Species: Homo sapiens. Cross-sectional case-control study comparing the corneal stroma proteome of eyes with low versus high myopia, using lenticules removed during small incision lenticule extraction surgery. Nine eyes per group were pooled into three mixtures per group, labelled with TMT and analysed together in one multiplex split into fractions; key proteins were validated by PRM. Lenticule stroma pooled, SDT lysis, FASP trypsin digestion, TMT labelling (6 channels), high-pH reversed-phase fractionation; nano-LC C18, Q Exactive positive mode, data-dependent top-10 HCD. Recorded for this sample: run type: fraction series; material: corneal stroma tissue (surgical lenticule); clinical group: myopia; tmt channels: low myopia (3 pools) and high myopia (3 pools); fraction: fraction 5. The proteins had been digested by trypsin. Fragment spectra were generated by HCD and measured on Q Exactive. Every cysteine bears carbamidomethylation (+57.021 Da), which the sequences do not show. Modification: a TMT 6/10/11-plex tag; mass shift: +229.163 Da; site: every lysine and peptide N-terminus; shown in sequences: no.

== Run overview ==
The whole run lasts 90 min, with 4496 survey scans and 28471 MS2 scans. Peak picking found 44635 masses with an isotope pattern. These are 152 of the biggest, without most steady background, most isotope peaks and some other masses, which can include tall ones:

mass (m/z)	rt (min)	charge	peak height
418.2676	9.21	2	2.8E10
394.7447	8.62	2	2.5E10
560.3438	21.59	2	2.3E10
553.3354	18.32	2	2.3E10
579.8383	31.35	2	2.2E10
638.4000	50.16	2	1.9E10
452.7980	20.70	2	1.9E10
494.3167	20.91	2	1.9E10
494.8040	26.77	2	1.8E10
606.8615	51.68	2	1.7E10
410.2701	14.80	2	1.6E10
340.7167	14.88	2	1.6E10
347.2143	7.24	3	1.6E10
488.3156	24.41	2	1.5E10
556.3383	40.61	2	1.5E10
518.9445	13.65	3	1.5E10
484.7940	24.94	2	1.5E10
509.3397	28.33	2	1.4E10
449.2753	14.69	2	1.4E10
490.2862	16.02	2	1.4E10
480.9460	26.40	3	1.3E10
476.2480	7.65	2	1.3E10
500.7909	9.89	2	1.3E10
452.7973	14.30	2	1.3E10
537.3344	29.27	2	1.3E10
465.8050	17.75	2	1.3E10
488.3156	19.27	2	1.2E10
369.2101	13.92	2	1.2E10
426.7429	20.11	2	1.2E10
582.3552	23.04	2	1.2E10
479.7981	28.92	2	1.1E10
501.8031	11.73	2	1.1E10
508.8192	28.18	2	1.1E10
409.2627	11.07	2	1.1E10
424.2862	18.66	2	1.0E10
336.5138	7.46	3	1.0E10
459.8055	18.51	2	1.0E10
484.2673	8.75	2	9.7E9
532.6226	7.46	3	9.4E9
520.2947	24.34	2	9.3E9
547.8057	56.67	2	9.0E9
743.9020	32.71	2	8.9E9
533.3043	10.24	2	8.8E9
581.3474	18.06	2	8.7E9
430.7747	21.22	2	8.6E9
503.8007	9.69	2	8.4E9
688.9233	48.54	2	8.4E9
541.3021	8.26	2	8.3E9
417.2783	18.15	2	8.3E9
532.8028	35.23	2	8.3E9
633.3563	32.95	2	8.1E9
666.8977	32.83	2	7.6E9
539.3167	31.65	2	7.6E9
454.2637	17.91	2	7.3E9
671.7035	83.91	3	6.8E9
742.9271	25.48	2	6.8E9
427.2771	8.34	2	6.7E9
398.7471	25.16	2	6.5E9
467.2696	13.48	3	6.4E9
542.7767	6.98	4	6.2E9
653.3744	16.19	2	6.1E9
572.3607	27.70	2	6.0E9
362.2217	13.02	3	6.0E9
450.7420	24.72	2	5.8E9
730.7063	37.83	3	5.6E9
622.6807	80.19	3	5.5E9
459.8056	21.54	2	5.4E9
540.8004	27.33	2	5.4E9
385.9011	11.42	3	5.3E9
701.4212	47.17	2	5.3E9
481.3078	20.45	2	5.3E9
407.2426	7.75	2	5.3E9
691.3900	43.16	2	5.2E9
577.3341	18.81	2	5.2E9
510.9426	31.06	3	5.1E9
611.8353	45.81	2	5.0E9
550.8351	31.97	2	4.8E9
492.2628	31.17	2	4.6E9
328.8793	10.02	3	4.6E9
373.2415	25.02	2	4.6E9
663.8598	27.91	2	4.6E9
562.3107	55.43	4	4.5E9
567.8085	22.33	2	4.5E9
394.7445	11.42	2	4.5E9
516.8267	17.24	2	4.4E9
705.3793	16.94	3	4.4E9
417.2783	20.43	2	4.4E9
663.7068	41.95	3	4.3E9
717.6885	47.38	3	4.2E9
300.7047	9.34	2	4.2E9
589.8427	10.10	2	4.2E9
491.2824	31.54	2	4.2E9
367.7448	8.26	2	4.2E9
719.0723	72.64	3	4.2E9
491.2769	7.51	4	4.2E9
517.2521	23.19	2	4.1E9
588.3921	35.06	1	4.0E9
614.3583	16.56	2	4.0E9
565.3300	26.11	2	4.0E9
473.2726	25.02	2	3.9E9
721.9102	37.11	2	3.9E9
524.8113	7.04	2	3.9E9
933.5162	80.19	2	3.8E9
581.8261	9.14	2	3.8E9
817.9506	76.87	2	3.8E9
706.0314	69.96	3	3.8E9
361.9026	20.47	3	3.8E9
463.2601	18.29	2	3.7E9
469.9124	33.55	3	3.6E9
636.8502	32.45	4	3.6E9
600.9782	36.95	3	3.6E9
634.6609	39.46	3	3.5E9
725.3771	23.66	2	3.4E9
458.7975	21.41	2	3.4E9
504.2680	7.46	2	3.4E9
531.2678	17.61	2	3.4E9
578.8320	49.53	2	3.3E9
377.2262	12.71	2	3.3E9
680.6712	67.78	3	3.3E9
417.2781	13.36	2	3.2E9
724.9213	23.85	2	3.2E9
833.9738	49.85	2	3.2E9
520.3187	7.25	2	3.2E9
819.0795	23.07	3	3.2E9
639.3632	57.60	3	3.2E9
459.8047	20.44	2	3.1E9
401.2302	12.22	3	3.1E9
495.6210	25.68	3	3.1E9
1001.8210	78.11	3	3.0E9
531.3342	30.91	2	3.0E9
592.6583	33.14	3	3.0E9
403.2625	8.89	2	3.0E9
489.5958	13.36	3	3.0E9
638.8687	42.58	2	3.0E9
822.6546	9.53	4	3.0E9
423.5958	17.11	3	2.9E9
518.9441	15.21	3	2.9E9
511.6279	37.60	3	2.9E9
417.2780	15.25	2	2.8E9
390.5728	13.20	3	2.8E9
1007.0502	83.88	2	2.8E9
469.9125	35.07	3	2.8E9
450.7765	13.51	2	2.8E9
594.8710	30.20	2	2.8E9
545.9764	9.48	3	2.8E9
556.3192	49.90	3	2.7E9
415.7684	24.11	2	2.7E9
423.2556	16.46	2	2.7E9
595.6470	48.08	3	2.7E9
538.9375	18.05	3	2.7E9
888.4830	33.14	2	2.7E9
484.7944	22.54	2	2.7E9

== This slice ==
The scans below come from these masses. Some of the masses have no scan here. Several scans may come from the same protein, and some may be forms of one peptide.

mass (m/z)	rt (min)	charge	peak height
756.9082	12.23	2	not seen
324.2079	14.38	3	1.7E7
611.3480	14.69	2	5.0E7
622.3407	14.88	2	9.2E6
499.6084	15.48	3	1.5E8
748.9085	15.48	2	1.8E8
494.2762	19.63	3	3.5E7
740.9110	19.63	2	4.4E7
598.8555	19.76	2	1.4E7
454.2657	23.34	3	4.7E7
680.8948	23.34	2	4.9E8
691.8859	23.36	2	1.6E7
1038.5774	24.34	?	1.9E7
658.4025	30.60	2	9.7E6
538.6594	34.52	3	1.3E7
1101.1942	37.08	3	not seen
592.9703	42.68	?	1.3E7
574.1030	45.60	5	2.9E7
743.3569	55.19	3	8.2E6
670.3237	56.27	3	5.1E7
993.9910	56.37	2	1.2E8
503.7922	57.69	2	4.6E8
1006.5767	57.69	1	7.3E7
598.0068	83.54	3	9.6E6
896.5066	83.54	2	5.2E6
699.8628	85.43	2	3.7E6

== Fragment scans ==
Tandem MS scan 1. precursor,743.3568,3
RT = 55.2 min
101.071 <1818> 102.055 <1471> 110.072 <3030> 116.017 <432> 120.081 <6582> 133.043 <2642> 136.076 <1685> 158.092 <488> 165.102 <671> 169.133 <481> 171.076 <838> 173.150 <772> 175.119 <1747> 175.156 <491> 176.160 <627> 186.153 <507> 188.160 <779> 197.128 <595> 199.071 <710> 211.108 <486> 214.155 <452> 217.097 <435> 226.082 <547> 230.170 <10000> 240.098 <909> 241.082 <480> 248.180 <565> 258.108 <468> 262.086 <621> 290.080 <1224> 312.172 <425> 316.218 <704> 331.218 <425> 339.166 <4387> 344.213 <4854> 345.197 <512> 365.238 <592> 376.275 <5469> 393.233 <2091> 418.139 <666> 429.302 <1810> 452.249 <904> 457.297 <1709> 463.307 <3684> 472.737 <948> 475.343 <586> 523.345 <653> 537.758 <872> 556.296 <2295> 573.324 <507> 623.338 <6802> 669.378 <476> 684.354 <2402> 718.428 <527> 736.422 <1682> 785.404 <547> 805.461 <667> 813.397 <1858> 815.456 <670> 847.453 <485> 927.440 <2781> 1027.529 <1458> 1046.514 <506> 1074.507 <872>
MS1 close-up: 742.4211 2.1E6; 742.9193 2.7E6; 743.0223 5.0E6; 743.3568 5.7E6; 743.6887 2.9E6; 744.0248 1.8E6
Peaks accounted for: 101.071 (Q immonium) | 102.055 (E immonium) | 120.081 (F immonium) | 133.043 (C(cam) immonium) | 136.076 (Y immonium) | 230.170 (tag ion) | 240.098 (internal-QE-H2O) | 258.108 (internal-QE) | 262.086 (internal-CE-CO) | 290.080 (internal-CE) | 312.172 (y3++) | 365.238 (a1) | 376.275 (y1) | 393.233 (b1) | 418.139 (internal-CEQ) | 463.307 (y2) | 556.296 (b2) | 623.338 (y3) | 684.354 (b3) | 736.422 (y4) | 785.404 (a4) | 813.397 (b4) | 847.453 (y5-NH3) | 927.440 (b5) | 1046.514 (a6) | 1074.507 (b6)
Sequence: YYQENFCEQICSK as its M+1 isotope
Confidence: high, 99%

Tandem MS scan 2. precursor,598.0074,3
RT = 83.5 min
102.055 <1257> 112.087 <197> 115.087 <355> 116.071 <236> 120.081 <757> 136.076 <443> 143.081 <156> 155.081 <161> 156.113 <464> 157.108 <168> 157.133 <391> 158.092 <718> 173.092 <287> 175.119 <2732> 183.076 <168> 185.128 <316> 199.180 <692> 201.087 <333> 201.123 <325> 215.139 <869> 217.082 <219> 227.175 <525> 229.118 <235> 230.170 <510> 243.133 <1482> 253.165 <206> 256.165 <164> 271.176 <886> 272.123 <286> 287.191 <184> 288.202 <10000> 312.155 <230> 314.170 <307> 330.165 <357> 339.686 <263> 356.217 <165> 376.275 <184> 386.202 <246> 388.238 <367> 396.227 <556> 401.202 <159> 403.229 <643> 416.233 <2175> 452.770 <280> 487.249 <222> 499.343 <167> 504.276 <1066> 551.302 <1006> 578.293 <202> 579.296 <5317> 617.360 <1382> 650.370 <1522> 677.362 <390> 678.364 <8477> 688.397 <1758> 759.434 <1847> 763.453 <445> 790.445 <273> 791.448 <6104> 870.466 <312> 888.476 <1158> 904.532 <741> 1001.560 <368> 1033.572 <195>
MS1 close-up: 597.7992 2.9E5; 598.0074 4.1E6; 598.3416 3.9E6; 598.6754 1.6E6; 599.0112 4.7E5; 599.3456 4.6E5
Peaks accounted for: 102.055 (E immonium) | 112.087 (R-NH3 immonium) | 115.087 (internal-AA-CO) | 136.076 (Y immonium) | 143.081 (internal-AA) | 157.108 (y1-H2O) | 157.133 (internal-AL-CO) | 158.092 (y1-NH3) | 173.092 (internal-EA-CO) | 175.119 (y1) | 183.076 (internal-EA-H2O) | 185.128 (internal-AL) | 199.180 (internal-LL-CO) | 201.087 (internal-EA) | 201.123 (internal-DL-CO) | 215.139 (internal-LT) | 217.082 (internal-TD) | 227.175 (internal-LL) | 229.118 (internal-DL) | 230.170 (tag ion) | 243.133 (internal-LE) | 256.165 (internal-AAL) | 271.176 (y2-NH3) | 272.123 (internal-EAA) | 287.191 (b1) | 288.202 (y2) | 312.155 (internal-LTD-H2O) | 314.170 (internal-LEA) | 330.165 (internal-LTD) | 356.217 (internal-LLE) | 386.202 (y3-NH3) | 388.238 (a2) | 401.202 (internal-ALTD) | 403.229 (y3) | 416.233 (b2) | 487.249 (y4-NH3) | 504.276 (y4) | 551.302 (a3) | 579.296 (b3) | 617.360 (y5) | 650.370 (a4) | 678.364 (b4) | 688.397 (y6) | 759.434 (y7) | 763.453 (a5) | 791.448 (b5) | 870.466 (y8-H2O) | 888.476 (y8) | 904.532 (b6) | 1001.560 (y9) | 1033.572 (b7)
Sequence: GEYVLLEAALTDLR
Confidence: high, 99%

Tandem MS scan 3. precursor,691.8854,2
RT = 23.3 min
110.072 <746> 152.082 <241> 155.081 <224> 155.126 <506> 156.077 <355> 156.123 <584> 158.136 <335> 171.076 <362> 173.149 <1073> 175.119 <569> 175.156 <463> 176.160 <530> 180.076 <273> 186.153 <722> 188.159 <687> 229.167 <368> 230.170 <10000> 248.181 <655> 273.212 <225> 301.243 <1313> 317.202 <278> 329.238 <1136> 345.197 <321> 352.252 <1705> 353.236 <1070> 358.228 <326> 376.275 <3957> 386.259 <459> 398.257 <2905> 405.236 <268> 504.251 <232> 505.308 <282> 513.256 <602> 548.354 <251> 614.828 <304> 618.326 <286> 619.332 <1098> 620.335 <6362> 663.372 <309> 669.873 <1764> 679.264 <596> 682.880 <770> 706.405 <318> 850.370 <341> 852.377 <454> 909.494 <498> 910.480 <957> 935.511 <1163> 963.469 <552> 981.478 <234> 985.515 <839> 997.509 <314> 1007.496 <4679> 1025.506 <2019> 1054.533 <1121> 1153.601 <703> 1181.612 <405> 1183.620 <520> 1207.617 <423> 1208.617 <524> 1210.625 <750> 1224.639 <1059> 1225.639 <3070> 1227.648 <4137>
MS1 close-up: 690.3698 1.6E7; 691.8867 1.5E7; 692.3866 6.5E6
Peaks accounted for: no assignments
Sequence: not identified

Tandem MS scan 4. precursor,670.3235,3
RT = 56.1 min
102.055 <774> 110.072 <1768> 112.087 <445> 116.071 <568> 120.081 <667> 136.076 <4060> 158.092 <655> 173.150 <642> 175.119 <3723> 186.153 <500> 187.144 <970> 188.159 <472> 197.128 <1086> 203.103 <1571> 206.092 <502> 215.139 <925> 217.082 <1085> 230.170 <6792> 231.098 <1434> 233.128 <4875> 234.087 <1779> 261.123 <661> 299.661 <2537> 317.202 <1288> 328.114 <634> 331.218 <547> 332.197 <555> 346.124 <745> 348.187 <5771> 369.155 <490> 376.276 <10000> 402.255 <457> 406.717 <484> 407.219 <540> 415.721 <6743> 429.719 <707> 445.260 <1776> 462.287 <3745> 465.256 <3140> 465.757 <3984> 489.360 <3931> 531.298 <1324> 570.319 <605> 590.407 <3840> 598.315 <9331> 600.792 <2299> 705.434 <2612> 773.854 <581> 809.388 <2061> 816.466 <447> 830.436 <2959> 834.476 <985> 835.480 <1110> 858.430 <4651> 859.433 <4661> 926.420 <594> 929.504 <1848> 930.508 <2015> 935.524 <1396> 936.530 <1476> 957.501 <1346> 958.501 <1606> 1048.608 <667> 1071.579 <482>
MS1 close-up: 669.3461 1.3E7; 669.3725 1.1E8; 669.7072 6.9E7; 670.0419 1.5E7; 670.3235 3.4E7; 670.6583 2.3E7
Peaks accounted for: 102.055 (E immonium) | 110.072 (H immonium) | 112.087 (R-NH3 immonium) | 120.081 (F immonium) | 136.076 (Y immonium) | 158.092 (y1-NH3) | 175.119 (y1) | 230.170 (tag ion) | 331.218 (b1) | 402.255 (b2) | 531.298 (b3) | 600.792 (y10++) | 809.388 (b5)
Sequence: TAEYDVAYGESHLFR and a sodium ion in place of a proton (+21.982 Da), position not fixed by the fragments
Confidence: very low, 35%
Also possible: anything else (medium, 65%)

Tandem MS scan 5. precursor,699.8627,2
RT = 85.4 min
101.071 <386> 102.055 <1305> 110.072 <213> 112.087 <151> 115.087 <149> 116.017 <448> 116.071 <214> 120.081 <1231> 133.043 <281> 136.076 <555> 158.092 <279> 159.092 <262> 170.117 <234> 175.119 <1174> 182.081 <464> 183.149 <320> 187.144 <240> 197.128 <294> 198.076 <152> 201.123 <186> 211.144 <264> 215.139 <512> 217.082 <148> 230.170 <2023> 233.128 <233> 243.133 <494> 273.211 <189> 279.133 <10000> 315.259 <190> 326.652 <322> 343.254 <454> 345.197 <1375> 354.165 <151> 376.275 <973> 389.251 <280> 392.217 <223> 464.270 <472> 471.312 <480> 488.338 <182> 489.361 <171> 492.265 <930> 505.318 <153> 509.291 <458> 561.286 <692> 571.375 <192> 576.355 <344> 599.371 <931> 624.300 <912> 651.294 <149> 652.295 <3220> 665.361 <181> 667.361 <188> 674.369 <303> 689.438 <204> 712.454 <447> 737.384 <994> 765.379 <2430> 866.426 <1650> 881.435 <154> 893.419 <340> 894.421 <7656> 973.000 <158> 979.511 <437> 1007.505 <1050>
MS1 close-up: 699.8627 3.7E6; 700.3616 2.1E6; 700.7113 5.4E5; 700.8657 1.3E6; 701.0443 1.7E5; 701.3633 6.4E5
Peaks accounted for: 102.055 (E immonium) | 120.081 (F immonium) | 133.043 (C(cam) immonium) | 136.076 (Y immonium) | 182.081 (y1) | 183.149 (internal-LP-CO) | 211.144 (internal-LP) | 215.139 (internal-LE-CO) | 230.170 (tag ion) | 243.133 (internal-LE) | 279.133 (y2) | 345.197 (b1) | 392.217 (y3) | 464.270 (a2) | 492.265 (b2) | 624.300 (a3) | 652.295 (b3) | 737.384 (a4) | 765.379 (b4) | 866.426 (a5) | 894.421 (b5) | 979.511 (a6) | 1007.505 (b6)
Sequence: DFCLEILPY
Confidence: high, 99%

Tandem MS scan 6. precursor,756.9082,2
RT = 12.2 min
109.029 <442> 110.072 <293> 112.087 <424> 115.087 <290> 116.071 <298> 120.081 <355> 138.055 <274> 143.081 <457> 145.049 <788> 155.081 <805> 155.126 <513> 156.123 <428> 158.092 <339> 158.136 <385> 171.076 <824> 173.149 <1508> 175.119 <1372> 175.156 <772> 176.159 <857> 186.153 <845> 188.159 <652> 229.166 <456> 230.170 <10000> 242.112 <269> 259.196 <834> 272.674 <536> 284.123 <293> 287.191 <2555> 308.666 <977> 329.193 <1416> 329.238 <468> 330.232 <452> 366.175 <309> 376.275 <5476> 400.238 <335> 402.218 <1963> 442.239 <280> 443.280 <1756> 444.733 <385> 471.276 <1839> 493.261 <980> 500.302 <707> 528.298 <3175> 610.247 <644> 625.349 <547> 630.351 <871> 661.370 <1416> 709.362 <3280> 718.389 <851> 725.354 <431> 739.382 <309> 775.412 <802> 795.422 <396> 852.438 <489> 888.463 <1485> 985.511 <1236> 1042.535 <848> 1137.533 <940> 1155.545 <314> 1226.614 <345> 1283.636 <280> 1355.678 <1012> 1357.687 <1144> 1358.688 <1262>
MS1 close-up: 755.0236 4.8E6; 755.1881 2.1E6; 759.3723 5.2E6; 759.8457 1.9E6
Peaks accounted for: 230.170 (tag ion) | 242.112 (internal-P[Oxidation]AG) | 259.196 (a1) | 287.191 (b1) | 376.275 (y1) | 400.238 (b2) | 443.280 (a3) | 444.733 (y7++) | 471.276 (b3) | 493.261 (y8++) | 500.302 (a4) | 528.298 (b4) | 625.349 (b5) | 661.370 (y4) | 718.389 (y5) | 775.412 (y6) | 795.422 (b7) | 852.438 (b8) | 888.463 (y7) | 985.511 (y8) | 1042.535 (y9) | 1137.533 (b11) | 1226.614 (y11)
Sequence: GP[Oxidation]AGPP[Oxidation]GGP[Oxidation]GDK
Confidence: medium, 75%
Also possible: anything else (very low, 25%)

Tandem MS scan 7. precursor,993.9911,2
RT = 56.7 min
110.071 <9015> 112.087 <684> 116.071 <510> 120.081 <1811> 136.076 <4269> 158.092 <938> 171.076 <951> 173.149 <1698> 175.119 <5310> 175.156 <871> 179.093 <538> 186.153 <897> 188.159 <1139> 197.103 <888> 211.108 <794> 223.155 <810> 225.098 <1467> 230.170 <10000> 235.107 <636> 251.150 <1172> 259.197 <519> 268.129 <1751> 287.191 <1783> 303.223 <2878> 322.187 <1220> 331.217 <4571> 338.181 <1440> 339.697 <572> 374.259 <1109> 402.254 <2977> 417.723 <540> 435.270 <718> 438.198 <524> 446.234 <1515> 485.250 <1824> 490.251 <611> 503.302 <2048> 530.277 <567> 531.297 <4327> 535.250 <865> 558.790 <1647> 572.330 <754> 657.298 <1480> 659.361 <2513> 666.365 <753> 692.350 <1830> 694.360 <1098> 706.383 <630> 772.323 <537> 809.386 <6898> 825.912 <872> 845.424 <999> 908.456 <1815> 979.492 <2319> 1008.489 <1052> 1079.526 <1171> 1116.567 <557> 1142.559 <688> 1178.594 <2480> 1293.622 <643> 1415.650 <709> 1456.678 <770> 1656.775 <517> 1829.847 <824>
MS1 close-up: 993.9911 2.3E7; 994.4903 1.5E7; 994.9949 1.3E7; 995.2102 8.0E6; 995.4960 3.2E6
Peaks accounted for: 110.071 (H immonium) | 112.087 (R-NH3 immonium) | 120.081 (F immonium) | 136.076 (Y immonium) | 158.092 (y1-NH3) | 175.119 (y1) | 197.103 (internal-SH-CO) | 223.155 (internal-HL-CO) | 225.098 (internal-SH) | 230.170 (tag ion) | 235.107 (internal-AY) | 251.150 (internal-HL) | 303.223 (a1) | 322.187 (y2) | 331.217 (b1) | 338.181 (internal-SHL) | 374.259 (a2) | 402.254 (b2) | 435.270 (y3) | 485.250 (internal-SHLF) | 503.302 (a3) | 531.297 (b3) | 572.330 (y4) | 659.361 (y5) | 666.365 (a4) | 694.360 (b4) | 809.386 (b5) | 845.424 (y7) | 908.456 (b6) | 979.492 (b7) | 1008.489 (y8) | 1079.526 (y9) | 1142.559 (b8) | 1178.594 (y10) | 1293.622 (y11) | 1415.650 (b11) | 1456.678 (y12) | 1656.775 (y14)
Sequence: TAEYDVAYGESHLFR
Confidence: high, 99%

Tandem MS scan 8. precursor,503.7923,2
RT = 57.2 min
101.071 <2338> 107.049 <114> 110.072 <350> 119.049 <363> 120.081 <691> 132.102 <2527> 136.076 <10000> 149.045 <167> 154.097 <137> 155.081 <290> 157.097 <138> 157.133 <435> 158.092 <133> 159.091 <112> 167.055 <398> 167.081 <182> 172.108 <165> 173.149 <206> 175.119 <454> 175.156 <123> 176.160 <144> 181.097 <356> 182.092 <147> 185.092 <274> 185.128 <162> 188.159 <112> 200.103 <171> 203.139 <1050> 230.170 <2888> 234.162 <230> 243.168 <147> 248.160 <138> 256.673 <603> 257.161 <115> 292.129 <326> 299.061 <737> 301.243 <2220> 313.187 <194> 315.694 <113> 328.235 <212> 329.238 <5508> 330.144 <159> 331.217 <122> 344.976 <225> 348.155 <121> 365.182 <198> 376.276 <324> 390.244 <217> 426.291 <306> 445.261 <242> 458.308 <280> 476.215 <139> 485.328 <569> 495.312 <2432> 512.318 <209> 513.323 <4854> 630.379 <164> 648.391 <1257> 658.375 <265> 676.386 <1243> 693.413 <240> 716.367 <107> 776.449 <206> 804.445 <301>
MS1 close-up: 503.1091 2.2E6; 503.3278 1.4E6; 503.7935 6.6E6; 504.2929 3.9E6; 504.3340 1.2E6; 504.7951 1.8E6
Peaks accounted for: 101.071 (Q immonium) | 132.102 (y1) | 136.076 (Y immonium) | 157.097 (internal-PS-CO) | 167.081 (internal-PS-H2O) | 172.108 (internal-QA-CO) | 185.092 (internal-PS) | 185.128 (y2-H2O) | 200.103 (internal-QA) | 203.139 (y2) | 230.170 (tag ion) | 292.129 (internal-YQ) | 301.243 (a1) | 313.187 (y3-H2O) | 329.238 (b1) | 330.144 (internal-PSY-H2O) | 348.155 (internal-PSY) | 426.291 (b2) | 476.215 (internal-PSYQ) | 485.328 (a3) | 495.312 (b3-H2O) | 513.323 (b3) | 648.391 (a4) | 658.375 (b4-H2O) | 676.386 (b4) | 776.449 (a5) | 804.445 (b5)
Sequence: VPSYQAL
Confidence: high, 98%

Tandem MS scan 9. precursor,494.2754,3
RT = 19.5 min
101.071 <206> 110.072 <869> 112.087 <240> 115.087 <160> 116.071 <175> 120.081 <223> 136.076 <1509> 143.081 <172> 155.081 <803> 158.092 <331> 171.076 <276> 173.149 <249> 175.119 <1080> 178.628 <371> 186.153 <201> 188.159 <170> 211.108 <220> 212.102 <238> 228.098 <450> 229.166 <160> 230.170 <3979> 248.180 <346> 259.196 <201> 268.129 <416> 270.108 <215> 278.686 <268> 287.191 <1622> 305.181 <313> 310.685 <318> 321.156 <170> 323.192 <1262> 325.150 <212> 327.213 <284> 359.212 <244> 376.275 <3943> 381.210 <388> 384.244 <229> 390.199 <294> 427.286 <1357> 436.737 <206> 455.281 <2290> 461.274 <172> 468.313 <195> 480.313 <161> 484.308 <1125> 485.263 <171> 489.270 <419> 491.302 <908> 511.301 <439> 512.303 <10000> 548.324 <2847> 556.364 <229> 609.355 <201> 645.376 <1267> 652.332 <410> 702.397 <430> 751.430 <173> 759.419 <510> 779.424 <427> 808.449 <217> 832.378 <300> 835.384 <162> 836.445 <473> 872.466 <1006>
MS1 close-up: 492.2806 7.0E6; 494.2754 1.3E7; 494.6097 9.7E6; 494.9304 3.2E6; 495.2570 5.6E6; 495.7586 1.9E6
Peaks accounted for: 143.081 (internal-P[Oxidation]G-CO) | 155.081 (internal-GP) | 171.076 (internal-P[Oxidation]G) | 211.108 (internal-PP[Oxidation]) | 212.102 (internal-GGP) | 228.098 (internal-P[Oxidation]GG) | 230.170 (tag ion) | 259.196 (a1) | 268.129 (internal-GPP[Oxidation]) | 270.108 (internal-PGD) | 287.191 (b1) | 323.192 (y4++) | 325.150 (internal-GPP[Oxidation]G) | 376.275 (y1) | 384.244 (b2) | 427.286 (a3) | 436.737 (y7++) | 455.281 (b3) | 484.308 (a4) | 485.263 (y8++) | 491.302 (y2) | 512.303 (b4) | 548.324 (y3) | 609.355 (b5) | 645.376 (y4) | 702.397 (y5) | 751.430 (a7) | 759.419 (y6) | 779.424 (b7) | 808.449 (a8) | 836.445 (b8) | 872.466 (y7)
Sequence: GPAGPP[Oxidation]GGPGDK
Confidence: fairly high, 90%

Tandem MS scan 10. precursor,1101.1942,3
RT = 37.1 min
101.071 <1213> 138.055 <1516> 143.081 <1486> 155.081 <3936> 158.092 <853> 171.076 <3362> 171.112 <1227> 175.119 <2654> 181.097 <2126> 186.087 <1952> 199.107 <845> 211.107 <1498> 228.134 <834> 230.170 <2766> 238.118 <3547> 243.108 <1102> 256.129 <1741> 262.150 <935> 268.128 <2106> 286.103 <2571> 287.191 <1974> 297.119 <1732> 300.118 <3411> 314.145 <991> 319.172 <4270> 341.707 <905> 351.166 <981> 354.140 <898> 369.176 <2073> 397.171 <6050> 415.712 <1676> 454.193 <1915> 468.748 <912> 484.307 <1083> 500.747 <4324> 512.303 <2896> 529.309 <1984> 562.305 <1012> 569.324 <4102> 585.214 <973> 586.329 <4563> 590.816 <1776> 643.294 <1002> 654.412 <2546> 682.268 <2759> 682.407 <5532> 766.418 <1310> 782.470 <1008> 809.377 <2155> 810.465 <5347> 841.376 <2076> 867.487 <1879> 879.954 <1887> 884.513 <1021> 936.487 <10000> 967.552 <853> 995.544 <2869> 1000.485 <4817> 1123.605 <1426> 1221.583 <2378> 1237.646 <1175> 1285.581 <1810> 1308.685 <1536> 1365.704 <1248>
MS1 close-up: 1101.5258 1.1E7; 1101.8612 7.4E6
Peaks accounted for: 101.071 (Q immonium) | 143.081 (internal-P[Oxidation]G-CO) | 155.081 (internal-GP) | 158.092 (y1-NH3) | 171.076 (internal-P[Oxidation]G) | 171.112 (internal-GL) | 175.119 (y1) | 181.097 (internal-PT-H2O) | 186.087 (internal-QG) | 199.107 (internal-PT) | 211.107 (internal-PP[Oxidation]) | 230.170 (tag ion) | 238.118 (internal-GPT-H2O) | 243.108 (internal-QGG) | 256.129 (internal-GPT) | 262.150 (y2) | 268.128 (internal-GPP[Oxidation]) | 286.103 (internal-P[Oxidation]GD) | 287.191 (b1) | 300.118 (internal-P[Oxidation]GE) | 314.145 (internal-QGQ) | 319.172 (y3) | 369.176 (internal-TGPP[Oxidation]) | 397.171 (internal-PP[Oxidation]GE) | 415.712 (y8++) | 468.748 (y10-CH4SO++) | 484.307 (a3) | 500.747 (y10++) | 512.303 (b3) | 529.309 (y5) | 569.324 (b4) | 585.214 (internal-P[Oxidation]GEP[Oxidation]GD) | 586.329 (y6) | 643.294 (y13++) | 654.412 (a5) | 682.407 (b5) | 766.418 (y8-CH4SO) | 782.470 (a6) | 809.377 (y17-CH4SO++) | 810.465 (b6) | 841.376 (y17++) | 867.487 (b7) | 936.487 (y10-CH4SO) | 967.552 (a8) | 995.544 (b8) | 1000.485 (y10) | 1123.605 (b9) | 1221.583 (y13-CH4SO) | 1237.646 (b11) | 1285.581 (y13) | 1308.685 (b12) | 1365.704 (b13)
Sequence: GPQGLQGQQGGAGPTGPP[Oxidation]GEP[Oxidation]GDP[Oxidation]GPM[Oxidation]GPIGSR
Confidence: low, 45%
Also possible: GPQGLQGQQGGAGPTGPP[Oxidation]GEP[Oxidation]GDP[Oxidation]GP[Oxidation]MGPIGSR (very low, 20%); anything else (very low, 35%)
Too few site-determining ions to place the modification firmly.

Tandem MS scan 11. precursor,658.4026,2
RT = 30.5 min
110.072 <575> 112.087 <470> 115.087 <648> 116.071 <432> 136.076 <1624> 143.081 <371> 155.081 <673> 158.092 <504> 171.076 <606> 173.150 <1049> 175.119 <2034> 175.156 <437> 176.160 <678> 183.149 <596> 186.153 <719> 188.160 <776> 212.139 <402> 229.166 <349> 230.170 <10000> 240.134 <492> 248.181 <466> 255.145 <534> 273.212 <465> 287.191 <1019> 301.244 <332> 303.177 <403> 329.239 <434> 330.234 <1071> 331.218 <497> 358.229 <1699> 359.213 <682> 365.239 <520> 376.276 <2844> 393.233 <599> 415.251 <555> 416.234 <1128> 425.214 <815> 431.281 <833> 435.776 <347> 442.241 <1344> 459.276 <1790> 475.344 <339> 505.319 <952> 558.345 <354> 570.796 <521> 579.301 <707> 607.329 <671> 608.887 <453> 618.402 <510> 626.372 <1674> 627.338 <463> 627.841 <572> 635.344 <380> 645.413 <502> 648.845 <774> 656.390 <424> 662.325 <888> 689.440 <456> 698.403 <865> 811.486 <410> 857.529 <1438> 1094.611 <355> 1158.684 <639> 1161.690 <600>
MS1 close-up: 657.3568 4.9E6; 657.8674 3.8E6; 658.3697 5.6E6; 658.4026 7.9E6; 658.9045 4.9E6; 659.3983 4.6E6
Peaks accounted for: 230.170 (tag ion) | 240.134 (internal-PAA) | 287.191 (b1) | 330.234 (a2) | 358.229 (b2) | 376.276 (y1) | 431.281 (a3) | 459.276 (b3) | 505.319 (y2) | 618.402 (y3) | 689.440 (y4) | 698.403 (b6) | 811.486 (b7) | 857.529 (y6)
Sequence: GATPAAIEK
Confidence: high, 99%

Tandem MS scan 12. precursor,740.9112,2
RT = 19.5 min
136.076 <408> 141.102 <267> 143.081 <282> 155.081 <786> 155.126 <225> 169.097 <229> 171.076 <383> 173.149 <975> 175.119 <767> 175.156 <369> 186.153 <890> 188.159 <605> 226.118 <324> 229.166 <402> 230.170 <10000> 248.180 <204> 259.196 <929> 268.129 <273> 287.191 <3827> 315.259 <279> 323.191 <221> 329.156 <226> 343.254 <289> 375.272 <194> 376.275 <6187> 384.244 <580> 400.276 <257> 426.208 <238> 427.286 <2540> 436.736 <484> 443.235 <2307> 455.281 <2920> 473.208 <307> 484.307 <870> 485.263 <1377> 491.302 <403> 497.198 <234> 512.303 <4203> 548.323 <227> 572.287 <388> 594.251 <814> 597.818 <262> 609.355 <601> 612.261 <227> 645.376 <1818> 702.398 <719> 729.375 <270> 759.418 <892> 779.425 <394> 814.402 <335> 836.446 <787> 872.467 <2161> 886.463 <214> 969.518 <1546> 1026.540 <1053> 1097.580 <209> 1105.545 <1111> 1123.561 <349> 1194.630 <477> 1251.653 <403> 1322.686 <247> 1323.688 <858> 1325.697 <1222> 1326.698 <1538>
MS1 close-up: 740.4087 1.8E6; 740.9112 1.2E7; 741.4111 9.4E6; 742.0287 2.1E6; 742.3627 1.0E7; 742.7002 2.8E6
Same neutral mass as scan 9, in a different charge state and at about the same time. Recurring here: that scan's y2, y3, y4, y5, y6, y7, y7++ and y8++.
Peaks accounted for: 141.102 (internal-PA-CO) | 143.081 (internal-P[Oxidation]G-CO) | 155.081 (internal-GP) | 169.097 (internal-PA) | 171.076 (internal-P[Oxidation]G) | 226.118 (internal-PAG) | 230.170 (tag ion) | 259.196 (a1) | 268.129 (internal-GPP[Oxidation]) | 287.191 (b1) | 376.275 (y1) | 384.244 (b2) | 427.286 (a3) | 436.736 (y7++) | 455.281 (b3) | 484.307 (a4) | 485.263 (y8++) | 491.302 (y2) | 497.198 (internal-P[Oxidation]GGPGD) | 512.303 (b4) | 548.323 (y3) | 597.818 (y11++) | 609.355 (b5) | 645.376 (y4) | 702.398 (y5) | 759.418 (y6) | 779.425 (b7) | 836.446 (b8) | 872.467 (y7) | 969.518 (y8) | 1026.540 (y9) | 1097.580 (y10) | 1105.545 (b11) | 1194.630 (y11)
Sequence: GPAGPP[Oxidation]GGPGDK
Confidence: fairly high, 90%

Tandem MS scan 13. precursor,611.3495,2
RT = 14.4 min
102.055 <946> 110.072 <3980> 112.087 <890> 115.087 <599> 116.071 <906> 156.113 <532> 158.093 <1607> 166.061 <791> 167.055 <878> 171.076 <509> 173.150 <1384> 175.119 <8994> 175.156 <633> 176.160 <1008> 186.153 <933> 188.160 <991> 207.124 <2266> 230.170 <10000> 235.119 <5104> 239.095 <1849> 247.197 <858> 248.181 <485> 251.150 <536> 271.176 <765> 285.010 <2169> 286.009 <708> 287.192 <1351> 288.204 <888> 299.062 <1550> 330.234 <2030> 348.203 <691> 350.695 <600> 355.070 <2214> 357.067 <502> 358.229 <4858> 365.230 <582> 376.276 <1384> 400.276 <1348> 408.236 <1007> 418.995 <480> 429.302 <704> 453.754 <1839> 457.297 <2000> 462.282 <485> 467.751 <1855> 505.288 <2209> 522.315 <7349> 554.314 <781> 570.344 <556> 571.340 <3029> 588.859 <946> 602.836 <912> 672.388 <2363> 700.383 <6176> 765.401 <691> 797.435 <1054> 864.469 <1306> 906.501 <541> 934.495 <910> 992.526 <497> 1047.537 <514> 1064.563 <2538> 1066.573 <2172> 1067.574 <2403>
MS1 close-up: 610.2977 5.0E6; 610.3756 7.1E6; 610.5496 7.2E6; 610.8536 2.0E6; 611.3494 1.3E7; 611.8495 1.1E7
Peaks accounted for: 102.055 (E immonium) | 110.072 (H immonium) | 112.087 (R-NH3 immonium) | 158.093 (y1-NH3) | 175.119 (y1) | 207.124 (internal-PH-CO) | 230.170 (tag ion) | 235.119 (internal-PH) | 251.150 (internal-HI) | 271.176 (y2-NH3) | 288.204 (y2) | 330.234 (a1) | 348.203 (internal-PHI) | 358.229 (b1) | 408.236 (y3-NH3) | 429.302 (a2) | 457.297 (b2) | 467.751 (b6++) | 505.288 (y4-NH3) | 522.315 (y4) | 554.314 (b3-NH3) | 571.340 (b3) | 602.836 (precursor-NH3++) | 672.388 (a4) | 700.383 (b4) | 765.401 (y6) | 797.435 (b5) | 864.469 (y7) | 906.501 (a6) | 934.495 (b6)
Sequence: QVNEPHIR
Confidence: high, 99%

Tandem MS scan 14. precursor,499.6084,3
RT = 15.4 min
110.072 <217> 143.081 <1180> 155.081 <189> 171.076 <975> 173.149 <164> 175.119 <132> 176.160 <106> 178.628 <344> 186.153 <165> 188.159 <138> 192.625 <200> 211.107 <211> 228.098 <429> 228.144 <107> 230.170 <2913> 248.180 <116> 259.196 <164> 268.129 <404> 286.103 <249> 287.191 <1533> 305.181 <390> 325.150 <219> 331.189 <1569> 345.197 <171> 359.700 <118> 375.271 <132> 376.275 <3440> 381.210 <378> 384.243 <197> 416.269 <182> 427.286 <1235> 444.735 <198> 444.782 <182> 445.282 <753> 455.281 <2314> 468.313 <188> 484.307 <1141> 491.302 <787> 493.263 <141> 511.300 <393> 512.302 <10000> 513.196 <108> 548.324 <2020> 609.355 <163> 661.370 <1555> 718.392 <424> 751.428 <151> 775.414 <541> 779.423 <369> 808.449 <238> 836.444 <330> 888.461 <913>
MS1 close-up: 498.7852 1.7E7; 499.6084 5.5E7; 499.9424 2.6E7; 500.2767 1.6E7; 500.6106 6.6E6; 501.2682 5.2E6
Against scan 12, this peptide measures about 16.00 Da heavier. Shared peaks include scan 12's b3, b4, b5, b7, b8, y1, y2 and y3. Shifted by that mass, divided by the ion's charge: that scan's y4 to 661.370, y5 to 718.392, y6 to 775.414, y7 to 888.461, y7++ to 444.735.
Peaks accounted for: 143.081 (internal-P[Oxidation]G-CO) | 155.081 (internal-GP) | 171.076 (internal-P[Oxidation]G) | 211.107 (internal-PP[Oxidation]) | 228.098 (internal-P[Oxidation]GG) | 230.170 (tag ion) | 259.196 (a1) | 268.129 (internal-GPP[Oxidation]) | 286.103 (internal-P[Oxidation]GD) | 287.191 (b1) | 325.150 (internal-GPP[Oxidation]G) | 331.189 (y4++) | 359.700 (y5++) | 376.275 (y1) | 384.243 (b2) | 427.286 (a3) | 444.735 (y7++) | 455.281 (b3) | 484.307 (a4) | 491.302 (y2) | 493.263 (y8++) | 512.302 (b4) | 513.196 (internal-P[Oxidation]GGP[Oxidation]GD) | 548.324 (y3) | 609.355 (b5) | 661.370 (y4) | 718.392 (y5) | 751.428 (a7) | 775.414 (y6) | 779.423 (b7) | 808.449 (a8) | 836.444 (b8) | 888.461 (y7)
Sequence: GPAGPP[Oxidation]GGP[Oxidation]GDK
Confidence: fairly high, 90%

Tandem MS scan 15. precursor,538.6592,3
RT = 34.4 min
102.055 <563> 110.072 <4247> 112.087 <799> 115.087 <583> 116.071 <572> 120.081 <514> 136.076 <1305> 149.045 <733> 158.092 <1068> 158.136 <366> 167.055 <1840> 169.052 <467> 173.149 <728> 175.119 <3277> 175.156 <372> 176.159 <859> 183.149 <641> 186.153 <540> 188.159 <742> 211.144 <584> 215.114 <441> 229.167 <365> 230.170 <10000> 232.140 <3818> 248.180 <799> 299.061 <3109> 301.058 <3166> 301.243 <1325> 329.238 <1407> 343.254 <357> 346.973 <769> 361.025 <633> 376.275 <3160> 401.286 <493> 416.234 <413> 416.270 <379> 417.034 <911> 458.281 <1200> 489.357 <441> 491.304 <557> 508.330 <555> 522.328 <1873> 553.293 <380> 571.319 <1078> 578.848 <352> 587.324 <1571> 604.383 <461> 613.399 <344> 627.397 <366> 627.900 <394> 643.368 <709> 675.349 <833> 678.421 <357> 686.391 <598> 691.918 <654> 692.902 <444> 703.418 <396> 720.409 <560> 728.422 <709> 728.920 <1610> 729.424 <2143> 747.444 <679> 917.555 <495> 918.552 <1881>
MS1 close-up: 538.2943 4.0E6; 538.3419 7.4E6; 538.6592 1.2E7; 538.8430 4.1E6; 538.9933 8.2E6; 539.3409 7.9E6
Peaks accounted for: 102.055 (E immonium) | 112.087 (R-NH3 immonium) | 158.092 (y1-NH3) | 175.119 (y1) | 215.114 (y2-NH3) | 230.170 (tag ion) | 232.140 (y2) | 301.243 (a1) | 329.238 (b1) | 458.281 (b2) | 522.328 (b5++) | 571.319 (y5) | 578.848 (y8++) | 587.324 (b3) | 627.397 (b7++) | 627.900 (b7++ isotope) | 643.368 (y9++) | 686.391 (b4) | 691.918 (b8++)
Sequence: VEEVKPLEGR
Confidence: high, 99%

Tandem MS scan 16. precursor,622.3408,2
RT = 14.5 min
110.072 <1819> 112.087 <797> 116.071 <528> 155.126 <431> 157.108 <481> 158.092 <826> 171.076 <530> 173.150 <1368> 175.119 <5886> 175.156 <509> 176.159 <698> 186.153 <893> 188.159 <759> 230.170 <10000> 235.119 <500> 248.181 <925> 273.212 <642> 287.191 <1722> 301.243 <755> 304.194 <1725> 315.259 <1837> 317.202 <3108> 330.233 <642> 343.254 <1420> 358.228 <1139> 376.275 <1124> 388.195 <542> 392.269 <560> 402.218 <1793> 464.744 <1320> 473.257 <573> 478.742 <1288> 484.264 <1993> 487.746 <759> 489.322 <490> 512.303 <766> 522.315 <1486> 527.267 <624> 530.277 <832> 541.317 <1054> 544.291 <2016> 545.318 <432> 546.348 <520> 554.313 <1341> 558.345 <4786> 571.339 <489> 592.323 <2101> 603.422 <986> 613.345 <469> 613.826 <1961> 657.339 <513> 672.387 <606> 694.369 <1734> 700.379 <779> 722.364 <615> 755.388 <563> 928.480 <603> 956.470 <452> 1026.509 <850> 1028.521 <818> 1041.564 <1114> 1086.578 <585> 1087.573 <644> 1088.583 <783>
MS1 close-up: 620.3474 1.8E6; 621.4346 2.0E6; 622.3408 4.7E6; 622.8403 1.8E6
Relative to scan 13, this peptide measures about 21.98 Da heavier. The peaks in common include scan 13's b1, b3, y1 and y4. Moved by the same mass, divided by the ion's charge: that scan's b4 to 722.364, b6 to 956.470, b6++ to 478.742.
Peaks accounted for: 110.072 (H immonium) | 112.087 (R-NH3 immonium) | 157.108 (y1-H2O) | 158.092 (y1-NH3) | 175.119 (y1) | 230.170 (tag ion) | 330.233 (a1) | 358.228 (b1) | 478.742 (b6++) | 522.315 (y4) | 554.313 (b3-NH3) | 571.339 (b3) | 613.826 (precursor-NH3++) | 694.369 (a4) | 722.364 (b4) | 928.480 (a6) | 956.470 (b6)
Sequence: QVNEPHIR plus a sodium ion in place of a proton (+21.982 Da), site not determined
Confidence: fairly high, 90%

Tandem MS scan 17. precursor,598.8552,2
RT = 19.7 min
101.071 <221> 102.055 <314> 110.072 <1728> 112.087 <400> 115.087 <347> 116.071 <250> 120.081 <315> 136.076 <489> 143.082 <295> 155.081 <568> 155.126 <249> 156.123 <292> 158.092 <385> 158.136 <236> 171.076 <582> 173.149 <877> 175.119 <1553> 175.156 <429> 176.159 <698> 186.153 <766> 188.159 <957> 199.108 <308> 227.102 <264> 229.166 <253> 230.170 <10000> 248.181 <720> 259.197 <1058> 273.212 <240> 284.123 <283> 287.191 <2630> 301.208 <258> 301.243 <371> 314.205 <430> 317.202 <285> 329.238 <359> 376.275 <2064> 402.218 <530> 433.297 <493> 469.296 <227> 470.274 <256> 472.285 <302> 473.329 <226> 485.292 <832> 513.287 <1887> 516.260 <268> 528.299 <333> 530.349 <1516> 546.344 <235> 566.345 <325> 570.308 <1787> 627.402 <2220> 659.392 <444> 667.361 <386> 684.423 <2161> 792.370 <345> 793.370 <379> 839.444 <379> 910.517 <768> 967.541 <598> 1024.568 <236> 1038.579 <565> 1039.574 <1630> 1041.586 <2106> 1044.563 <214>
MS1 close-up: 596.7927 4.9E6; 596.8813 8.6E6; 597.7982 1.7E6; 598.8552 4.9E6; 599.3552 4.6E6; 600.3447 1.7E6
Peaks accounted for: 102.055 (E immonium) | 230.170 (tag ion) | 259.197 (a1) | 284.123 (internal-PEG) | 287.191 (b1) | 314.205 (y4++) | 376.275 (y1) | 433.297 (y2) | 485.292 (a3) | 513.287 (b3) | 530.349 (y3) | 570.308 (b4) | 627.402 (y4) | 667.361 (b5) | 684.423 (y5) | 910.517 (y7)
Sequence: GPEGPPGK
Confidence: high, 99%

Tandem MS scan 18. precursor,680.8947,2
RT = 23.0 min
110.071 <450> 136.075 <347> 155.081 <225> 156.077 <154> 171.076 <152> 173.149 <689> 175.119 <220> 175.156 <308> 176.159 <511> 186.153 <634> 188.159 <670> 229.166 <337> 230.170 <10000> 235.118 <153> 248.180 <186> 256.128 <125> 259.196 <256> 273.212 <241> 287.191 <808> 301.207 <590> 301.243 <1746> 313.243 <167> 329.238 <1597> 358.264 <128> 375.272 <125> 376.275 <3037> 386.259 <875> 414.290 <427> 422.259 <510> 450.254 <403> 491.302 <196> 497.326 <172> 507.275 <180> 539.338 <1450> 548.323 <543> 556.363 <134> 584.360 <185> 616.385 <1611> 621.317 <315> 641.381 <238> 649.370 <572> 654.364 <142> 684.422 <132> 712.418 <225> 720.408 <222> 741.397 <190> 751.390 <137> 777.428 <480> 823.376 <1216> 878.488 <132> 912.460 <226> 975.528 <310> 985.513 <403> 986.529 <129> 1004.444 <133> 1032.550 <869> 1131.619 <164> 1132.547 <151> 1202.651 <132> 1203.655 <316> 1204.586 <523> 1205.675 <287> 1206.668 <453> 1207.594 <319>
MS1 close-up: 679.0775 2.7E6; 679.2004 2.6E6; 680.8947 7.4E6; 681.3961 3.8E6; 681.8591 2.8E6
Peaks accounted for: 230.170 (tag ion) | 256.128 (internal-GPT) | 301.243 (a1) | 329.238 (b1) | 358.264 (a2) | 376.275 (y1) | 386.259 (b2) | 491.302 (y2) | 548.323 (y3) | 556.363 (a4) | 584.360 (b4) | 641.381 (b5) | 649.370 (y4) | 684.422 (a6) | 712.418 (b6) | 720.408 (y5) | 777.428 (y6) | 975.528 (y8) | 985.513 (b9) | 1032.550 (y9)
Sequence: VGPTGATGDK
Confidence: high, 99%
Probable second peptide in the scan: GYGNSDYK/2 at m/z 681.36, with 450.254 (b2) | 507.275 (b3) | 539.338 (y2) | 621.317 (b4) | 654.364 (y3) | 741.397 (y4) | 823.376 (b6) | 912.460 (y6)

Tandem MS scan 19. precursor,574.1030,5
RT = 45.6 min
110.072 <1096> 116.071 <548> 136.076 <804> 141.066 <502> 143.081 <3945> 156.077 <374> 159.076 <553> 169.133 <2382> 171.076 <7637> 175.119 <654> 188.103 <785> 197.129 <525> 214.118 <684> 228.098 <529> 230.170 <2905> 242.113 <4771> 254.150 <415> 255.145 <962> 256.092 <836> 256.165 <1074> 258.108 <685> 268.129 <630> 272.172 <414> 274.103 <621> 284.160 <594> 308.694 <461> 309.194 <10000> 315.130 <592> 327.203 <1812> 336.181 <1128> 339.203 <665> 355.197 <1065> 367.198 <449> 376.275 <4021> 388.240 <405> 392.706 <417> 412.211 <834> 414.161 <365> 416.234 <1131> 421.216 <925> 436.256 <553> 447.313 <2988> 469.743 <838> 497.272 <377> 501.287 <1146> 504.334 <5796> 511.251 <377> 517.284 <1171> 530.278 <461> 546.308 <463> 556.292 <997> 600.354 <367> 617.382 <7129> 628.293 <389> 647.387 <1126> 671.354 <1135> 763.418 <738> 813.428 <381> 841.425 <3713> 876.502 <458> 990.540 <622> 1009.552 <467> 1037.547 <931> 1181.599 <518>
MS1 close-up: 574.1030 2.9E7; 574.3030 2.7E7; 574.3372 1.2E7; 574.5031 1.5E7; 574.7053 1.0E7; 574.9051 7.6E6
Peaks accounted for: 141.066 (internal-TG-H2O) | 143.081 (internal-P[Oxidation]G-CO) | 159.076 (internal-TG) | 169.133 (internal-PV-CO) | 171.076 (internal-P[Oxidation]G) | 197.129 (internal-PV) | 230.170 (tag ion) | 242.113 (internal-P[Oxidation]GA) | 254.150 (internal-GPV) | 256.092 (internal-GTD-H2O) | 258.108 (internal-GSP[Oxidation]) | 268.129 (internal-GPP[Oxidation]) | 274.103 (internal-GTD) | 284.160 (internal-P[Oxidation]GL) | 309.194 (y4++) | 315.130 (internal-GSP[Oxidation]G) | 355.197 (internal-LP[Oxidation]GA) | 367.198 (internal-P[Oxidation]GPV) | 376.275 (y1) | 388.240 (a2) | 416.234 (b2) | 447.313 (y2) | 504.334 (y3) | 511.251 (internal-P[Oxidation]GPVGS) | 517.284 (b3) | 556.292 (b4-H2O) | 600.354 (y4-NH3) | 617.382 (y4) | 671.354 (b5) | 813.428 (a7) | 841.425 (b7) | 1009.552 (a9) | 1037.547 (b9) | 1181.599 (b11)
Sequence: GETGPP[Oxidation]GPVGSP[Oxidation]GLP[Oxidation]GAIGTDGTP[Oxidation]GAK
Confidence: low, 40%
Also possible: anything else (low, 60%)

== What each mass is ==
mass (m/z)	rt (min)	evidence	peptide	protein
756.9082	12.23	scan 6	GP[Oxidation]AGPP[Oxidation]GGP[Oxidation]GDK (uncertain)	COL5A2, if the peptide is right
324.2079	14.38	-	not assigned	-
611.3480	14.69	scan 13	QVNEPHIR	COL6A1
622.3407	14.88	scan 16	QVNEPHIR with a sodium ion in place of a proton (+21.982 Da) (unlocalised)	COL6A1
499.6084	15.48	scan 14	GPAGPP[Oxidation]GGP[Oxidation]GDK	COL5A2
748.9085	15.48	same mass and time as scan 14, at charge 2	GPAGPP[Oxidation]GGP[Oxidation]GDK	COL5A2
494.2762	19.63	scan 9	GPAGPP[Oxidation]GGPGDK	COL5A2
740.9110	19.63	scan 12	GPAGPP[Oxidation]GGPGDK	COL5A2
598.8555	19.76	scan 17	GPEGPPGK	COL5A2 (or a close relative)
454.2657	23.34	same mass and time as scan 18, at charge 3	VGPTGATGDK	COL5A2
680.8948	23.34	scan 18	VGPTGATGDK	COL5A2
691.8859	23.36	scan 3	not assigned	-
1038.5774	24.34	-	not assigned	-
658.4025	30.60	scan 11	GATPAAIEK	COL6A1
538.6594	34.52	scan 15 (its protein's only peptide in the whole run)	VEEVKPLEGR	CHL1 (rests on one peptide)
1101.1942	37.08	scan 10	GPQGLQGQQGGAGPTGPP[Oxidation]GEP[Oxidation]GDP[Oxidation]GPM[Oxidation]GPIGSR (only a guess)	COL5A2, if the peptide is right
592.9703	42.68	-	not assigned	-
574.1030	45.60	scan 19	GETGPP[Oxidation]GPVGSP[Oxidation]GLP[Oxidation]GAIGTDGTP[Oxidation]GAK (only a guess)	COL5A2, if the peptide is right
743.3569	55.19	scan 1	YYQENFCEQICSK as its M+1 isotope	C6
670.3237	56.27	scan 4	TAEYDVAYGESHLFR and a sodium ion in place of a proton (+21.982 Da), position not fixed by the fragments (only a guess)	COL6A1, if the peptide is right
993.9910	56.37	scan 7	TAEYDVAYGESHLFR	COL6A1
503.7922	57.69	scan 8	VPSYQAL	COL6A1
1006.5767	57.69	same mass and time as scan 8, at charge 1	VPSYQAL	COL6A1
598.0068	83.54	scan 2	GEYVLLEAALTDLR	SUSD2
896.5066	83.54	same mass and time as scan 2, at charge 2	GEYVLLEAALTDLR	SUSD2
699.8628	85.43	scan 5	DFCLEILPY	SUSD2

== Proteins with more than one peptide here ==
- Scans 2 and 5: 2 peptides of Sushi domain-containing protein 2 (SUSD2, Q9UGT4). These scans cover residues 60-68 and 469-482 of its 822 residues.
- Scans 7, 8, 11, 13 and 16: 4 peptides of Collagen alpha-1(VI) chain (COL6A1, P12109). These scans cover residues 949-957, 977-984 and 991-1012 of its 1028 residues. Scan 4 may belong here too.
- Scans 9, 12, 14, 17 and 18: 3 peptides of Collagen alpha-2(V) chain (COL5A2, P05997). These scans cover residues 255-262, 957-968 and 1019-1028 of its 1499 residues. 1 of the peptides could also come from a close relative. Scans 6, 10 and 19 may belong here too.